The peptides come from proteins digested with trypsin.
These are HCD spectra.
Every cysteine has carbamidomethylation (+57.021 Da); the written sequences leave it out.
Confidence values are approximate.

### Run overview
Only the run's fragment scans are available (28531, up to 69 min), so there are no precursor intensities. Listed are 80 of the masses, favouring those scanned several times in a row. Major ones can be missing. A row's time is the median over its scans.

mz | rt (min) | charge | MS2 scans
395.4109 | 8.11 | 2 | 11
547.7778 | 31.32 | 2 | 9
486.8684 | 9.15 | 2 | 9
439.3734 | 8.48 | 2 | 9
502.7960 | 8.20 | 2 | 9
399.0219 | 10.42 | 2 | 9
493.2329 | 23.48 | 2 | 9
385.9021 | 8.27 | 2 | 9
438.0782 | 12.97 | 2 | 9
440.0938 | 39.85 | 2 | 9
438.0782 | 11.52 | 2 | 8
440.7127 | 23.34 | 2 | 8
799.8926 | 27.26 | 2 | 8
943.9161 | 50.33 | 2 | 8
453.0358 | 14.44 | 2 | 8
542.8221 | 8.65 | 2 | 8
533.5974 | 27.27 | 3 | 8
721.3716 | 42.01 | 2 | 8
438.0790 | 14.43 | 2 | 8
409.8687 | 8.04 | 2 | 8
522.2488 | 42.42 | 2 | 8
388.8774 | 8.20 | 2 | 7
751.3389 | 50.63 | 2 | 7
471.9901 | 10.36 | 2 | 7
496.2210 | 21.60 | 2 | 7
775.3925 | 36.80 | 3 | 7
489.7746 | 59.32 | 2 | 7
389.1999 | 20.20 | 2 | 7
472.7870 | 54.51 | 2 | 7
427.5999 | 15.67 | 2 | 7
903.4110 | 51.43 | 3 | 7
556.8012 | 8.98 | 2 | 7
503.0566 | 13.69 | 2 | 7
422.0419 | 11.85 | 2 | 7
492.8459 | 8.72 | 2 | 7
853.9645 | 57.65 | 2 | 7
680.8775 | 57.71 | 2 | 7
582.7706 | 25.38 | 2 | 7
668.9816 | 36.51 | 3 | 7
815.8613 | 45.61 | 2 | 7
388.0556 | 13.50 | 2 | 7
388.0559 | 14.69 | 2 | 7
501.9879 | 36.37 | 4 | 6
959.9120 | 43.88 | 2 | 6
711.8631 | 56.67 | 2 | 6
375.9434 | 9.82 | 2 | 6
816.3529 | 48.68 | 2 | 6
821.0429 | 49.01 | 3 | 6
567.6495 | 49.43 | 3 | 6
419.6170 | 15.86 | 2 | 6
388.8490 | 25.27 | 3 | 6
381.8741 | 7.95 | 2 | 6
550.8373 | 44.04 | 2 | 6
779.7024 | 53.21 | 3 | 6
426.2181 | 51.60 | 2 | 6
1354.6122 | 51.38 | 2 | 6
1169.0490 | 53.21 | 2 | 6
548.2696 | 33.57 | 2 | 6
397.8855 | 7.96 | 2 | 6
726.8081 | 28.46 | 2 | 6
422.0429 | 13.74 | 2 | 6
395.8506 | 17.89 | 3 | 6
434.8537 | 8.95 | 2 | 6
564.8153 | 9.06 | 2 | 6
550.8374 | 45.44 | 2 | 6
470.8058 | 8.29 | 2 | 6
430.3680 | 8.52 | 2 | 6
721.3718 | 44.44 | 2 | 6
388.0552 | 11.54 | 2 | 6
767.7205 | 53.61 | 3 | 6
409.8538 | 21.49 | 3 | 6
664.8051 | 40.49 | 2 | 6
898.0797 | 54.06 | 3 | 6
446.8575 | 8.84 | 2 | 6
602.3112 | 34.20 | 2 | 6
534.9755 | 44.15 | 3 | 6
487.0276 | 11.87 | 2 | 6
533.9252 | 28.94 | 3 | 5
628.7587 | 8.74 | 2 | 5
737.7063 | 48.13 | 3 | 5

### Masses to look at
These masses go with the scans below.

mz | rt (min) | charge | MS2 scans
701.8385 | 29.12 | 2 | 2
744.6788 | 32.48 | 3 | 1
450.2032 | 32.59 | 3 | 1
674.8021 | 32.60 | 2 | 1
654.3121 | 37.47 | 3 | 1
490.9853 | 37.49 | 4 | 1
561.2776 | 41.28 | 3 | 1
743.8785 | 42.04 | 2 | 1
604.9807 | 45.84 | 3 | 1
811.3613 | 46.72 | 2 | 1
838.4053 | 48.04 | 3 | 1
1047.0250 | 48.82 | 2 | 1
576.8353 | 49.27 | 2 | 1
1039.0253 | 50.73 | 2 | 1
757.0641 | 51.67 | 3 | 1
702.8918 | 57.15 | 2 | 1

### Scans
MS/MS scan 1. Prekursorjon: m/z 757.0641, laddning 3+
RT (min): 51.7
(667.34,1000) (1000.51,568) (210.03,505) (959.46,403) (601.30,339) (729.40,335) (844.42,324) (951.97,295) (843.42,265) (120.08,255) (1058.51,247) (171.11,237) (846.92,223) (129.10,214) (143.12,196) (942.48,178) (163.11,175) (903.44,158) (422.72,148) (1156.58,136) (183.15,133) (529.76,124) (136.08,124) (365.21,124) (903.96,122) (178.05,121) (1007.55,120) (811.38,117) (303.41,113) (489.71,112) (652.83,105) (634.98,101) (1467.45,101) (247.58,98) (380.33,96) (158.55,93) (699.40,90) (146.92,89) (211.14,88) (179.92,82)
Possible peptides:
1. GLVPPLATTDFVVDDKGNASPR, 0.99
Marked peaks: 601.30 is y6; 729.40 is y7; 365.21 is y7^2; 844.42 is y8; 422.72 is y8^2; 959.46 is y9; 1058.51 is y10; 529.76 is y10^2; 652.83 is y12^2; 811.38 is y15^2; 846.92 is y16^2; 903.44 is y17^2; 951.97 is y18^2; 1000.51 is y19^2; 667.34 is y19^3; 171.11 is b2; 143.12 is a2; 183.15 is internal PL-28; 211.14 is internal PL; 120.08 is immonium F

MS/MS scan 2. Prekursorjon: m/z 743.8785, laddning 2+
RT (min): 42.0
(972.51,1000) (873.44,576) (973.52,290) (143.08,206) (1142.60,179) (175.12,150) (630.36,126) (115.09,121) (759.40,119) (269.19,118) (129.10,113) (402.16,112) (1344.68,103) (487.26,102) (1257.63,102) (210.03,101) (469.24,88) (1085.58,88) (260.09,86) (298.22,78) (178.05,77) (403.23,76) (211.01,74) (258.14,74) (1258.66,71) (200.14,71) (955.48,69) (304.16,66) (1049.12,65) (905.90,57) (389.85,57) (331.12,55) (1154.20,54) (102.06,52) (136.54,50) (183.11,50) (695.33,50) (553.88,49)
Possible peptides:
1. AASDGIVNENLVER, 0.99
Marked peaks: 175.12 is y1; 304.16 is y2; 403.23 is y3; 630.36 is y5; 759.40 is y6; 873.44 is y7; 972.51 is y8; 1085.58 is y9; 1142.60 is y10; 1257.63 is y11; 1344.68 is y12; 143.08 is b2; 402.16 is b5; 955.48 is y8-17; 115.09 is a2; 260.09 is internal SDG; 331.12 is internal ASDG; 102.06 is immonium E

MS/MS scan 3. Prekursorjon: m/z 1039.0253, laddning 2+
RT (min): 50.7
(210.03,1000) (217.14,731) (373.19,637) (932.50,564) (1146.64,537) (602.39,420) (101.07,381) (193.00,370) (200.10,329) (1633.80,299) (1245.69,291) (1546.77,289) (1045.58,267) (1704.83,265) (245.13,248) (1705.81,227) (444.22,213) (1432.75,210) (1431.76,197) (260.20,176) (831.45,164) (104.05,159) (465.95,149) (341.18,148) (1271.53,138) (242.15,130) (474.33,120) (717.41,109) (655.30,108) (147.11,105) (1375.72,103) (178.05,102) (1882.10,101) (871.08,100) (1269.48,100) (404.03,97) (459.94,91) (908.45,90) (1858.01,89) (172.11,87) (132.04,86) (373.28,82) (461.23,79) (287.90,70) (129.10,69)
Possible peptides:
1. MIQASN(+0.98)GEVTITNDGATILK, 0.85
2. something else, 0.15
Marked peaks: 147.11 is y1; 260.20 is y2; 373.28 is y3; 474.33 is y4; 602.39 is y6; 717.41 is y7; 831.45 is y8; 932.50 is y9; 1045.58 is y10; 1146.64 is y11; 1245.69 is y12; 1431.76 is y14; 1546.77 is y15; 1633.80 is y16; 1704.83 is y17; 245.13 is b2; 373.19 is b3; 444.22 is b4; 129.10 is y1-18; 908.45 is y18-17^2; 217.14 is a2; 200.10 is internal QA; 242.15 is internal IQ; 101.07 is immonium Q; 104.05 is immonium M; 1432.75 is y14 iso1

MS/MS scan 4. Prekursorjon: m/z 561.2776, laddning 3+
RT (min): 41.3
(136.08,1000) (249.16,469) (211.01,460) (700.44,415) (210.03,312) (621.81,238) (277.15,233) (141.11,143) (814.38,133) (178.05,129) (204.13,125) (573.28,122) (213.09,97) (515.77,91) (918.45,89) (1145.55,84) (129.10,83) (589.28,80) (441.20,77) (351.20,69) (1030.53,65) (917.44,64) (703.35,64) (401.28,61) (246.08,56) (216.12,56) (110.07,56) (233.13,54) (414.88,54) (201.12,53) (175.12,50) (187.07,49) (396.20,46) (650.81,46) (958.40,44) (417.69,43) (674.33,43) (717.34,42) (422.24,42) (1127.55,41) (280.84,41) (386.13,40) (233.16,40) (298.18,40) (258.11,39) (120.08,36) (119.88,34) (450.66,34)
Possible peptides:
1. YLYPN(+0.98)IDKDHAFGK, 0.99
Marked peaks: 204.13 is y2; 351.20 is y3; 422.24 is y4; 674.33 is y6; 917.44 is y8; 1030.53 is y9; 515.77 is y9^2; 1145.55 is y10; 573.28 is y10^2; 621.81 is y11^2; 414.88 is y11^3; 703.35 is y12^2; 277.15 is b2; 129.10 is y1-18; 1127.55 is y10-18; 249.16 is a2; 213.09 is internal PN(+0.98); 441.20 is internal PN(+0.98)ID; 110.07 is immonium H; 120.08 is immonium F; 136.08 is immonium Y

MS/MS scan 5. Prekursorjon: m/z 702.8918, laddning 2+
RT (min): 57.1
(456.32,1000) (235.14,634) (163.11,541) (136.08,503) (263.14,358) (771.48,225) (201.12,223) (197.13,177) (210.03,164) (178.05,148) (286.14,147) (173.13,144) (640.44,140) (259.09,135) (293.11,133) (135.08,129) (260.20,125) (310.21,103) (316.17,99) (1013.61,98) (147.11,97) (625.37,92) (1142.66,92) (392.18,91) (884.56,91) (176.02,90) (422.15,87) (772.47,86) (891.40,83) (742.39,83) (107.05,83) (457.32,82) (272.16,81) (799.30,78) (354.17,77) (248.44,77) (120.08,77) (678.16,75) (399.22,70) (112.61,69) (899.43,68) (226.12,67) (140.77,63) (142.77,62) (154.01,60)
Possible peptides:
1. VYEELMAIPVIK, 0.99
Marked peaks: 147.11 is y1; 260.20 is y2; 456.32 is y4; 640.44 is y6; 771.48 is y7; 884.56 is y8; 1013.61 is y9; 1142.66 is y10; 263.14 is b2; 392.18 is b3; 235.14 is a2; 197.13 is internal PV; 259.09 is internal EE; 293.11 is internal YE; 310.21 is internal IPV; 316.17 is internal LMA; 136.08 is immonium Y

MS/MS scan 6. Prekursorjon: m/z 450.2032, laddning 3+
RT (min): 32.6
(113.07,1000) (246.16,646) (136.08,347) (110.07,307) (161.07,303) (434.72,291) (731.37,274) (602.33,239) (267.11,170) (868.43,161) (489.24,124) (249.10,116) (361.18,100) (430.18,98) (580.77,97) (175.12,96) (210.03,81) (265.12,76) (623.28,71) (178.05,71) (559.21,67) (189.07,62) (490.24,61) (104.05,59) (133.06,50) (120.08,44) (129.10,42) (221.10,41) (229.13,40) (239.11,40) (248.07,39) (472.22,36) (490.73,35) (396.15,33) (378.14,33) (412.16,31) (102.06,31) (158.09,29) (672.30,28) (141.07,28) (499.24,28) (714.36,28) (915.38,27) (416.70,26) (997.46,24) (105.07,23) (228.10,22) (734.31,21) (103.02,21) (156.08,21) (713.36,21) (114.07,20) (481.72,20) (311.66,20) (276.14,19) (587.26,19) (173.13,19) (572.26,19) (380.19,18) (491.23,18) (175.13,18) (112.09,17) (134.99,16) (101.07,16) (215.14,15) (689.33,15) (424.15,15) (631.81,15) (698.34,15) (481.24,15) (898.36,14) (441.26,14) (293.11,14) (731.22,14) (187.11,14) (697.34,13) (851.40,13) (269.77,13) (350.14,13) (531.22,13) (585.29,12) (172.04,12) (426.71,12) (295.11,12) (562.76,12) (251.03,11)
Possible peptides:
1. GMYEHELQDAR, 0.99
Marked peaks: 175.12 is y1; 246.16 is y2; 361.18 is y3; 489.24 is y4; 602.33 is y5; 731.37 is y6; 868.43 is y7; 434.72 is y7^2; 499.24 is y8^2; 580.77 is y9^2; 189.07 is b2; 158.09 is y1-17; 229.13 is y2-17; 472.22 is y4-17; 713.36 is y6-18; 851.40 is y7-17; 490.24 is y8-18^2; 572.26 is y9-17^2; 161.07 is a2; 239.11 is internal EH-28; 249.10 is internal EH-18; 265.12 is internal YE-28; 267.11 is internal EH; 293.11 is internal YE; 378.14 is internal EHE-18; 380.19 is internal HEL; 396.15 is internal EHE; 412.16 is internal YEH-18; 430.18 is internal YEH; 559.21 is internal YEHE; 101.07 is immonium Q; 102.06 is immonium E; 104.05 is immonium M; 110.07 is immonium H; 112.09 is immonium R-17; 136.08 is immonium Y

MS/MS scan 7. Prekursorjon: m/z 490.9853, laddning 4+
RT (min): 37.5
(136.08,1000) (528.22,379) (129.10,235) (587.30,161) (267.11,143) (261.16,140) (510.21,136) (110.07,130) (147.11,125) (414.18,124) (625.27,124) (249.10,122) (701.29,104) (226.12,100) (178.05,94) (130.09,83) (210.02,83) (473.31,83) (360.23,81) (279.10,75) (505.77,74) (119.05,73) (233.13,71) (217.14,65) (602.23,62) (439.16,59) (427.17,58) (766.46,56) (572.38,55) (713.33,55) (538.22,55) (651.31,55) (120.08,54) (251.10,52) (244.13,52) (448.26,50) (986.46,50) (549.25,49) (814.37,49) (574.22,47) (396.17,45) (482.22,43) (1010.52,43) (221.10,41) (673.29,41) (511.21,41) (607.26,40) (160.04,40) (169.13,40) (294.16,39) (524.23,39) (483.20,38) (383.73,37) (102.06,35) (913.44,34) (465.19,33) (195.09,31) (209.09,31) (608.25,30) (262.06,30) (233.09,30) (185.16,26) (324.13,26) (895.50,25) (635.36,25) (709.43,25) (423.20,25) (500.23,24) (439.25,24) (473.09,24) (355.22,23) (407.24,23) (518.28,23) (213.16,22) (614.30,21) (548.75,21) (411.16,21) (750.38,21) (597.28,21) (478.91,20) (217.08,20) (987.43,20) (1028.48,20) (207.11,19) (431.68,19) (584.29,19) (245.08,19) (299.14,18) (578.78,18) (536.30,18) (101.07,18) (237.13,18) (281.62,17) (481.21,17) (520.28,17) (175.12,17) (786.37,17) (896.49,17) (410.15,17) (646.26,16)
Possible peptides:
1. EHFNPYYDEGHVIVNK, 0.99
Marked peaks: 147.11 is y1; 261.16 is y2; 360.23 is y3; 473.31 is y4; 572.38 is y5; 709.43 is y6; 355.22 is y6^2; 766.46 is y7; 383.73 is y7^2; 895.50 is y8; 448.26 is y8^2; 1010.52 is y9; 505.77 is y9^2; 587.30 is y10^2; 267.11 is b2; 414.18 is b3; 528.22 is b4; 625.27 is b5; 129.10 is y1-18; 130.09 is y1-17; 244.13 is y2-17; 439.25 is y8-18^2; 578.78 is y10-17^2; 249.10 is b2-18; 396.17 is b3-18; 510.21 is b4-18; 607.26 is b5-18; 608.25 is b5-17; 102.06 is a1; 500.23 is a4; 597.28 is a5; 185.16 is internal VI-28; 195.09 is internal GH; 213.16 is internal VI; 217.08 is internal DE-28; 237.13 is internal HV; 245.08 is internal DE; 251.10 is internal YD-28; 279.10 is internal YD; 294.16 is internal GHV; 324.13 is internal EGH; 407.24 is internal GHVI; 423.20 is internal EGHV; 439.16 is internal DEGH; 110.07 is immonium H; 120.08 is immonium F; 136.08 is immonium Y

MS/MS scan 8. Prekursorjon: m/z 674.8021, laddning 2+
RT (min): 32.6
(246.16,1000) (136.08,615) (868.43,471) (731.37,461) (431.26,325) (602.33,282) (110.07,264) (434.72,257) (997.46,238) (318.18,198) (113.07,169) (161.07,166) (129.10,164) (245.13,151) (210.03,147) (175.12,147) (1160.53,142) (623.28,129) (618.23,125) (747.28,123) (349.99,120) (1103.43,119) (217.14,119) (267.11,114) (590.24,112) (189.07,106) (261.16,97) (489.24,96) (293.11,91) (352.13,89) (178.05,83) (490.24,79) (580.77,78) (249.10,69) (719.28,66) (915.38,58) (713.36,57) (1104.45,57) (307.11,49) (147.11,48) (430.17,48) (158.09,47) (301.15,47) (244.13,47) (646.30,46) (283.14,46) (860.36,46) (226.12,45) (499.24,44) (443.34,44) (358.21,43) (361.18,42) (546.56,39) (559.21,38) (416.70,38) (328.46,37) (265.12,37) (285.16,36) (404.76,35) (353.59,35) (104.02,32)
Same neutral mass as scan 6, at another charge and at about the same time. Recurring here: that scan's y3, y4, y5, y6, y7, y7^2, y8^2 and y9^2.
Possible peptides:
1. GMYEHELQDAR, 0.99
Marked peaks: 175.12 is y1; 246.16 is y2; 361.18 is y3; 489.24 is y4; 602.33 is y5; 731.37 is y6; 868.43 is y7; 434.72 is y7^2; 997.46 is y8; 499.24 is y8^2; 1160.53 is y9; 580.77 is y9^2; 189.07 is b2; 352.13 is b3; 618.23 is b5; 747.28 is b6; 860.36 is b7; 158.09 is y1-17; 713.36 is y6-18; 490.24 is y8-18^2; 161.07 is a2; 590.24 is a5; 719.28 is a6; 249.10 is internal EH-18; 265.12 is internal YE-28; 267.11 is internal EH; 293.11 is internal YE; 430.17 is internal YEH; 559.21 is internal YEHE; 110.07 is immonium H; 136.08 is immonium Y

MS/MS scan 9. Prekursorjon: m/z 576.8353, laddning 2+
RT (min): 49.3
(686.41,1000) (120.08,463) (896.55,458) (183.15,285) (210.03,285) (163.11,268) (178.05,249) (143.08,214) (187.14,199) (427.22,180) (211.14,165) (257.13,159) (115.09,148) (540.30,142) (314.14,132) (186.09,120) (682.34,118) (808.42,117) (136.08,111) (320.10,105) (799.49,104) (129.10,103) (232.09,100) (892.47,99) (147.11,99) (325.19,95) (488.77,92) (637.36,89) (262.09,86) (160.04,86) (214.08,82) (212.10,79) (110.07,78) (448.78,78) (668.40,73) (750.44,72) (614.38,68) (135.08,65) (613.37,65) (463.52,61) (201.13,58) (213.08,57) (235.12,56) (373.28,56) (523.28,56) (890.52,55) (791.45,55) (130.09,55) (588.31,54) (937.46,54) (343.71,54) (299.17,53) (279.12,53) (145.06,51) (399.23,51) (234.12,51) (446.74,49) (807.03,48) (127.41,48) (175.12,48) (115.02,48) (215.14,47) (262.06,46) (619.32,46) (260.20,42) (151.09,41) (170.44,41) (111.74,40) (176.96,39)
Possible peptides:
1. AANPLPTDLLK, 0.99
Marked peaks: 147.11 is y1; 260.20 is y2; 373.28 is y3; 686.41 is y6; 343.71 is y6^2; 799.49 is y7; 896.55 is y8; 448.78 is y8^2; 143.08 is b2; 257.13 is b3; 129.10 is y1-18; 130.09 is y1-17; 668.40 is y6-18; 115.09 is a2; 314.14 is internal PTD; 325.19 is internal NPL; 427.22 is internal LPTD; 540.30 is internal PTDLL

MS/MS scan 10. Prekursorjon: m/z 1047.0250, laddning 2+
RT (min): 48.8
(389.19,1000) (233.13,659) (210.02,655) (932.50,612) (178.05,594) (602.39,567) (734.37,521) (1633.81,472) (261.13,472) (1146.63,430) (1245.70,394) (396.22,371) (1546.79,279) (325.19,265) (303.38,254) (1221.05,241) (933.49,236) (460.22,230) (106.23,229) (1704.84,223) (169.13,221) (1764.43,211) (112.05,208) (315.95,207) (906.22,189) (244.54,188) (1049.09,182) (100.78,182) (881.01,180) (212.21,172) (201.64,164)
Compared with scan 3, the neutral mass is about 16.00 Da heavier. The peaks in common include scan 3's y6, y9, y11, y12, y15, y16 and y17. Moved by the same mass: that scan's b2 to 261.13, b3 to 389.19, b4 to 460.22.
Possible peptides:
1. M(+15.99)IQASN(+0.98)GEVTITNDGATILK, 0.85
2. something else, 0.15
Marked peaks: 602.39 is y6; 932.50 is y9; 1146.63 is y11; 1245.70 is y12; 1546.79 is y15; 1633.81 is y16; 1704.84 is y17; 261.13 is b2; 389.19 is b3; 460.22 is b4; 325.19 is b3-64; 396.22 is b4-64; 233.13 is a2

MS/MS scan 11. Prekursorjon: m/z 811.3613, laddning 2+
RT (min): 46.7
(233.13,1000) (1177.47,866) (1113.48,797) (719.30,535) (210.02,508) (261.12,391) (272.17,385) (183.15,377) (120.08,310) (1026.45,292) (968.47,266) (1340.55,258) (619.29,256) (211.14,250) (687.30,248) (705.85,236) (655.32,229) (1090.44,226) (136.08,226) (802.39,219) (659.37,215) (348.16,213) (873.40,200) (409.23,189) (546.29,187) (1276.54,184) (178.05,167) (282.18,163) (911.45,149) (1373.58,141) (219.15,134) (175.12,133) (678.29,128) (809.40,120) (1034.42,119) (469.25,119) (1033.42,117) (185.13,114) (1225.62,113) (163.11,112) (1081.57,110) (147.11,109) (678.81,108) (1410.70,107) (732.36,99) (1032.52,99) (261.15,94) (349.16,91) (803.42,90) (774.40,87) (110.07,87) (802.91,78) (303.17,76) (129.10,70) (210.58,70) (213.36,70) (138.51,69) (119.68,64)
Possible peptides:
1. LAPYSGCAM(+15.99)GEFFR, 0.99
Marked peaks: 175.12 is y1; 469.25 is y3; 655.32 is y5; 873.40 is y7; 1033.42 is y8; 1090.44 is y9; 1177.47 is y10; 1340.55 is y11; 719.30 is y12^2; 185.13 is b2; 282.18 is b3; 809.40 is y7-64; 1026.45 is y9-64; 1113.48 is y10-64; 1276.54 is y11-64; 687.30 is y12-64^2; 348.16 is internal PYS; 120.08 is immonium F; 136.08 is immonium Y; 1034.42 is y8 iso1

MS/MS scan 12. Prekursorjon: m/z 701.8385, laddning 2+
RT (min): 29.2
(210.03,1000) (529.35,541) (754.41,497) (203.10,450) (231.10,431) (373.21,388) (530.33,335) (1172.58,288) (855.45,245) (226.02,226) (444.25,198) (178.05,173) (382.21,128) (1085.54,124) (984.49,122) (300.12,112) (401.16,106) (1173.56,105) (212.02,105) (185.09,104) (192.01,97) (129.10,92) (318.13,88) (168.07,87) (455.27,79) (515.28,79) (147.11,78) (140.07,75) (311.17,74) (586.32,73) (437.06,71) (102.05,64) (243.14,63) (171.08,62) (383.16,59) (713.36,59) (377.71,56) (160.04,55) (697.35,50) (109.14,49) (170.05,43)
Possible peptides:
1. TESTETPAAAAPEK, 0.99
Marked peaks: 147.11 is y1; 373.21 is y3; 444.25 is y4; 515.28 is y5; 586.32 is y6; 754.41 is y8; 377.71 is y8^2; 855.45 is y9; 984.49 is y10; 1085.54 is y11; 1172.58 is y12; 231.10 is b2; 318.13 is b3; 129.10 is y1-18; 300.12 is b3-18; 401.16 is b4-18; 203.10 is a2; 311.17 is internal PAAA; 382.21 is internal PAAAA; 102.05 is immonium E

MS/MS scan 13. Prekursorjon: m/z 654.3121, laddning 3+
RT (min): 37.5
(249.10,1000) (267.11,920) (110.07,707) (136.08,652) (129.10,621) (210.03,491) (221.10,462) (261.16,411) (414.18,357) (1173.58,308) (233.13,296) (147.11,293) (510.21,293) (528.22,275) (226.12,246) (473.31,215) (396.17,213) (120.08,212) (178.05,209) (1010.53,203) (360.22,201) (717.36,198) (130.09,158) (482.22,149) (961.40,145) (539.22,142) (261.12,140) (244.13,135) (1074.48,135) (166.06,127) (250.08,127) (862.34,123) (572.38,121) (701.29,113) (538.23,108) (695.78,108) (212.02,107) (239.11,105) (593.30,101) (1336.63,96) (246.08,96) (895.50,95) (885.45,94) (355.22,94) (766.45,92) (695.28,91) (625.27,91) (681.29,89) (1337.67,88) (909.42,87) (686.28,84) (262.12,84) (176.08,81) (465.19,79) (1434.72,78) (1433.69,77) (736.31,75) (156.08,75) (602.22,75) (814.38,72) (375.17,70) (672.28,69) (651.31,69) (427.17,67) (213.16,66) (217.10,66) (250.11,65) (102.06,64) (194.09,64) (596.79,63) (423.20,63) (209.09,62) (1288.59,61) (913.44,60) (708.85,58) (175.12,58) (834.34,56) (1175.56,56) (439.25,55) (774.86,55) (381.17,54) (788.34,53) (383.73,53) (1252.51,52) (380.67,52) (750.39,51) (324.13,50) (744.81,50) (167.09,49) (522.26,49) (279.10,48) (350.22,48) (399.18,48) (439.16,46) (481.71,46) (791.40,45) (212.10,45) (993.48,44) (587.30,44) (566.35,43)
The same neutral mass as scan 7, in a different charge state and at about the same time. The peaks in common include scan 7's y4, y5, y6^2, y7, y7^2, y8, y9 and y10^2.
Possible peptides:
1. EHFNPYYDEGHVIVNK, 0.99
Marked peaks: 147.11 is y1; 261.16 is y2; 360.22 is y3; 473.31 is y4; 572.38 is y5; 355.22 is y6^2; 766.45 is y7; 383.73 is y7^2; 895.50 is y8; 1010.53 is y9; 1173.58 is y10; 587.30 is y10^2; 1336.63 is y11; 1433.69 is y12; 717.36 is y12^2; 267.11 is b2; 414.18 is b3; 528.22 is b4; 625.27 is b5; 788.34 is b6; 1252.51 is b10; 695.28 is b11^2; 744.81 is b12^2; 129.10 is y1-18; 130.09 is y1-17; 244.13 is y2-17; 439.25 is y8-18^2; 993.48 is y9-17; 708.85 is y12-17^2; 249.10 is b2-18; 396.17 is b3-18; 510.21 is b4-18; 686.28 is b11-18^2; 736.31 is b12-17^2; 102.06 is a1; 239.11 is a2; 212.10 is internal NP; 213.16 is internal VI; 233.13 is internal PY-28; 261.12 is internal PY; 262.12 is internal FN; 279.10 is internal YD; 324.13 is internal EGH; 350.22 is internal HVI; 375.17 is internal NPY; 399.18 is internal HFN; 423.20 is internal EGHV; 439.16 is internal DEGH; 538.23 is internal NPYY; 110.07 is immonium H; 120.08 is immonium F; 136.08 is immonium Y; 695.78 is b11^2 iso1

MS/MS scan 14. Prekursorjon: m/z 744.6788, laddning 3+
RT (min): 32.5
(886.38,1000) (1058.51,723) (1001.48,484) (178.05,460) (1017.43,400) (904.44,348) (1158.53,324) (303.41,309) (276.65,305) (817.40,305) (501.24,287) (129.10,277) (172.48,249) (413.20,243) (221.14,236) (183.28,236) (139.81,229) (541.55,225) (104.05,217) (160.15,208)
Possible peptides:
1. RPSDEATEMRGPSVEAN(+0.98)EQK, 0.25
2. RPSDEATEMRGPSVEANEQK selected as M+1, 0.25
3. RPSDEATEMRGPSVEANEQ(+0.98)K, 0.10
4. something else, 0.40
Deamidation and a 13C precursor both add about 1 Da.
Marked peaks (first sequence): 886.38 is b8; 1017.43 is b9; 129.10 is y1-18; 413.20 is internal PSVE; 104.05 is immonium M

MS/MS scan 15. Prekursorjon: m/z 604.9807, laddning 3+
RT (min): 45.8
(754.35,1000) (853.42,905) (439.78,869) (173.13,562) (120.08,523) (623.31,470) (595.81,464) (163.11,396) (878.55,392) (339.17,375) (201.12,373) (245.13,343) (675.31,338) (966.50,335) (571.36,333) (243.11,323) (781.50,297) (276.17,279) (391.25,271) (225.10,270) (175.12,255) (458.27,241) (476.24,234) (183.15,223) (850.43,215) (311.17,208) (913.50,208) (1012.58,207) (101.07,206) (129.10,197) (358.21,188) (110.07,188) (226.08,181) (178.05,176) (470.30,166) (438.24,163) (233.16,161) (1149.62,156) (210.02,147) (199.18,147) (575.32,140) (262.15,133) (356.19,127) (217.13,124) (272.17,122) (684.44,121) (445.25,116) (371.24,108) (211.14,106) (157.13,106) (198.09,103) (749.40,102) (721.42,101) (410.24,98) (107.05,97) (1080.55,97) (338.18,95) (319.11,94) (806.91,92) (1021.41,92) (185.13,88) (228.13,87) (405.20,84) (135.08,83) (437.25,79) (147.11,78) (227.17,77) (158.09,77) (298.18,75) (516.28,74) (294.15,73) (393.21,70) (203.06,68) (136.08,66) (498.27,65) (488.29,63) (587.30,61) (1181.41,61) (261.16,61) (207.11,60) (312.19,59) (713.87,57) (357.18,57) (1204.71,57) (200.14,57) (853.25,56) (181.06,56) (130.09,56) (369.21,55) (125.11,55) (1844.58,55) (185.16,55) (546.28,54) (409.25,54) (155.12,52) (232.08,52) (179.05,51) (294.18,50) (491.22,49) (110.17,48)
Possible peptides: no peptide assigned

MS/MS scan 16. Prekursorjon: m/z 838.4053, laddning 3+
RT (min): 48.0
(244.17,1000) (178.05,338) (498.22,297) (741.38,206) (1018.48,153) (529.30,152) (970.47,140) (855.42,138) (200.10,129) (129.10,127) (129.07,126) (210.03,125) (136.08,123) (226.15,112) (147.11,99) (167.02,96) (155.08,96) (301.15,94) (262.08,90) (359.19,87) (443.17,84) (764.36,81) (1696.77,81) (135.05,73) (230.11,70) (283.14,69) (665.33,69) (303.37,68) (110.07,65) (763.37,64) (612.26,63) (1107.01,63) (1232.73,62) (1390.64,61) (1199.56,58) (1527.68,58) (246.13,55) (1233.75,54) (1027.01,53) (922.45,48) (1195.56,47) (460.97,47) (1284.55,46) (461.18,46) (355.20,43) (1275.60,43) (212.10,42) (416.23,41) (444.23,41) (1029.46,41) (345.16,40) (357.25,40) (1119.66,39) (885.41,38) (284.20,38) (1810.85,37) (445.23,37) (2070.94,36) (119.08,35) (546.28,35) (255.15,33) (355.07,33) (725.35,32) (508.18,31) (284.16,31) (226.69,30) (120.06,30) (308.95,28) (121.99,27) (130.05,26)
Possible peptides:
1. AGATCIGIIEHDGSIYNPDGIDPK, 0.99
Marked peaks: 147.11 is y1; 244.17 is y2; 359.19 is y3; 529.30 is y5; 741.38 is y7; 855.42 is y8; 1018.48 is y9; 1275.60 is y12; 1390.64 is y13; 1527.68 is y14; 764.36 is y14^2; 885.41 is y16^2; 970.47 is y18^2; 1027.01 is y19^2; 1107.01 is y20^2; 129.07 is b2; 200.10 is b3; 301.15 is b4; 461.18 is b5; 129.10 is y1-18; 226.15 is y2-18; 283.14 is b4-18; 443.17 is b5-18; 212.10 is internal NP; 230.11 is internal GAT; 262.08 is internal TC; 284.20 is internal IGI; 498.22 is internal PDGID; 110.07 is immonium H; 136.08 is immonium Y

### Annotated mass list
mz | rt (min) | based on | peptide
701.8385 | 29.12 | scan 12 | TESTETPAAAAPEK
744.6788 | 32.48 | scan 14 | RPSDEATEMRGPSVEAN(+0.98)EQK (only a guess)
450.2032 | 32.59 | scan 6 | GMYEHELQDAR
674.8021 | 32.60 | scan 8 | GMYEHELQDAR
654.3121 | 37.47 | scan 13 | EHFNPYYDEGHVIVNK
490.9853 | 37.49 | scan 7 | EHFNPYYDEGHVIVNK
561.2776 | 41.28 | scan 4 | YLYPN(+0.98)IDKDHAFGK
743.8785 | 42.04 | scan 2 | AASDGIVNENLVER
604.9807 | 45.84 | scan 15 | no label
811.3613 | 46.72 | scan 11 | LAPYSGCAM(+15.99)GEFFR
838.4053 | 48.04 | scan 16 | AGATCIGIIEHDGSIYNPDGIDPK
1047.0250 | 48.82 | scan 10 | M(+15.99)IQASN(+0.98)GEVTITNDGATILK
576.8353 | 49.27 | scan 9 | AANPLPTDLLK
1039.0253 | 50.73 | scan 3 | MIQASN(+0.98)GEVTITNDGATILK
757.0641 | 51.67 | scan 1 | GLVPPLATTDFVVDDKGNASPR
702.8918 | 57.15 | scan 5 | VYEELMAIPVIK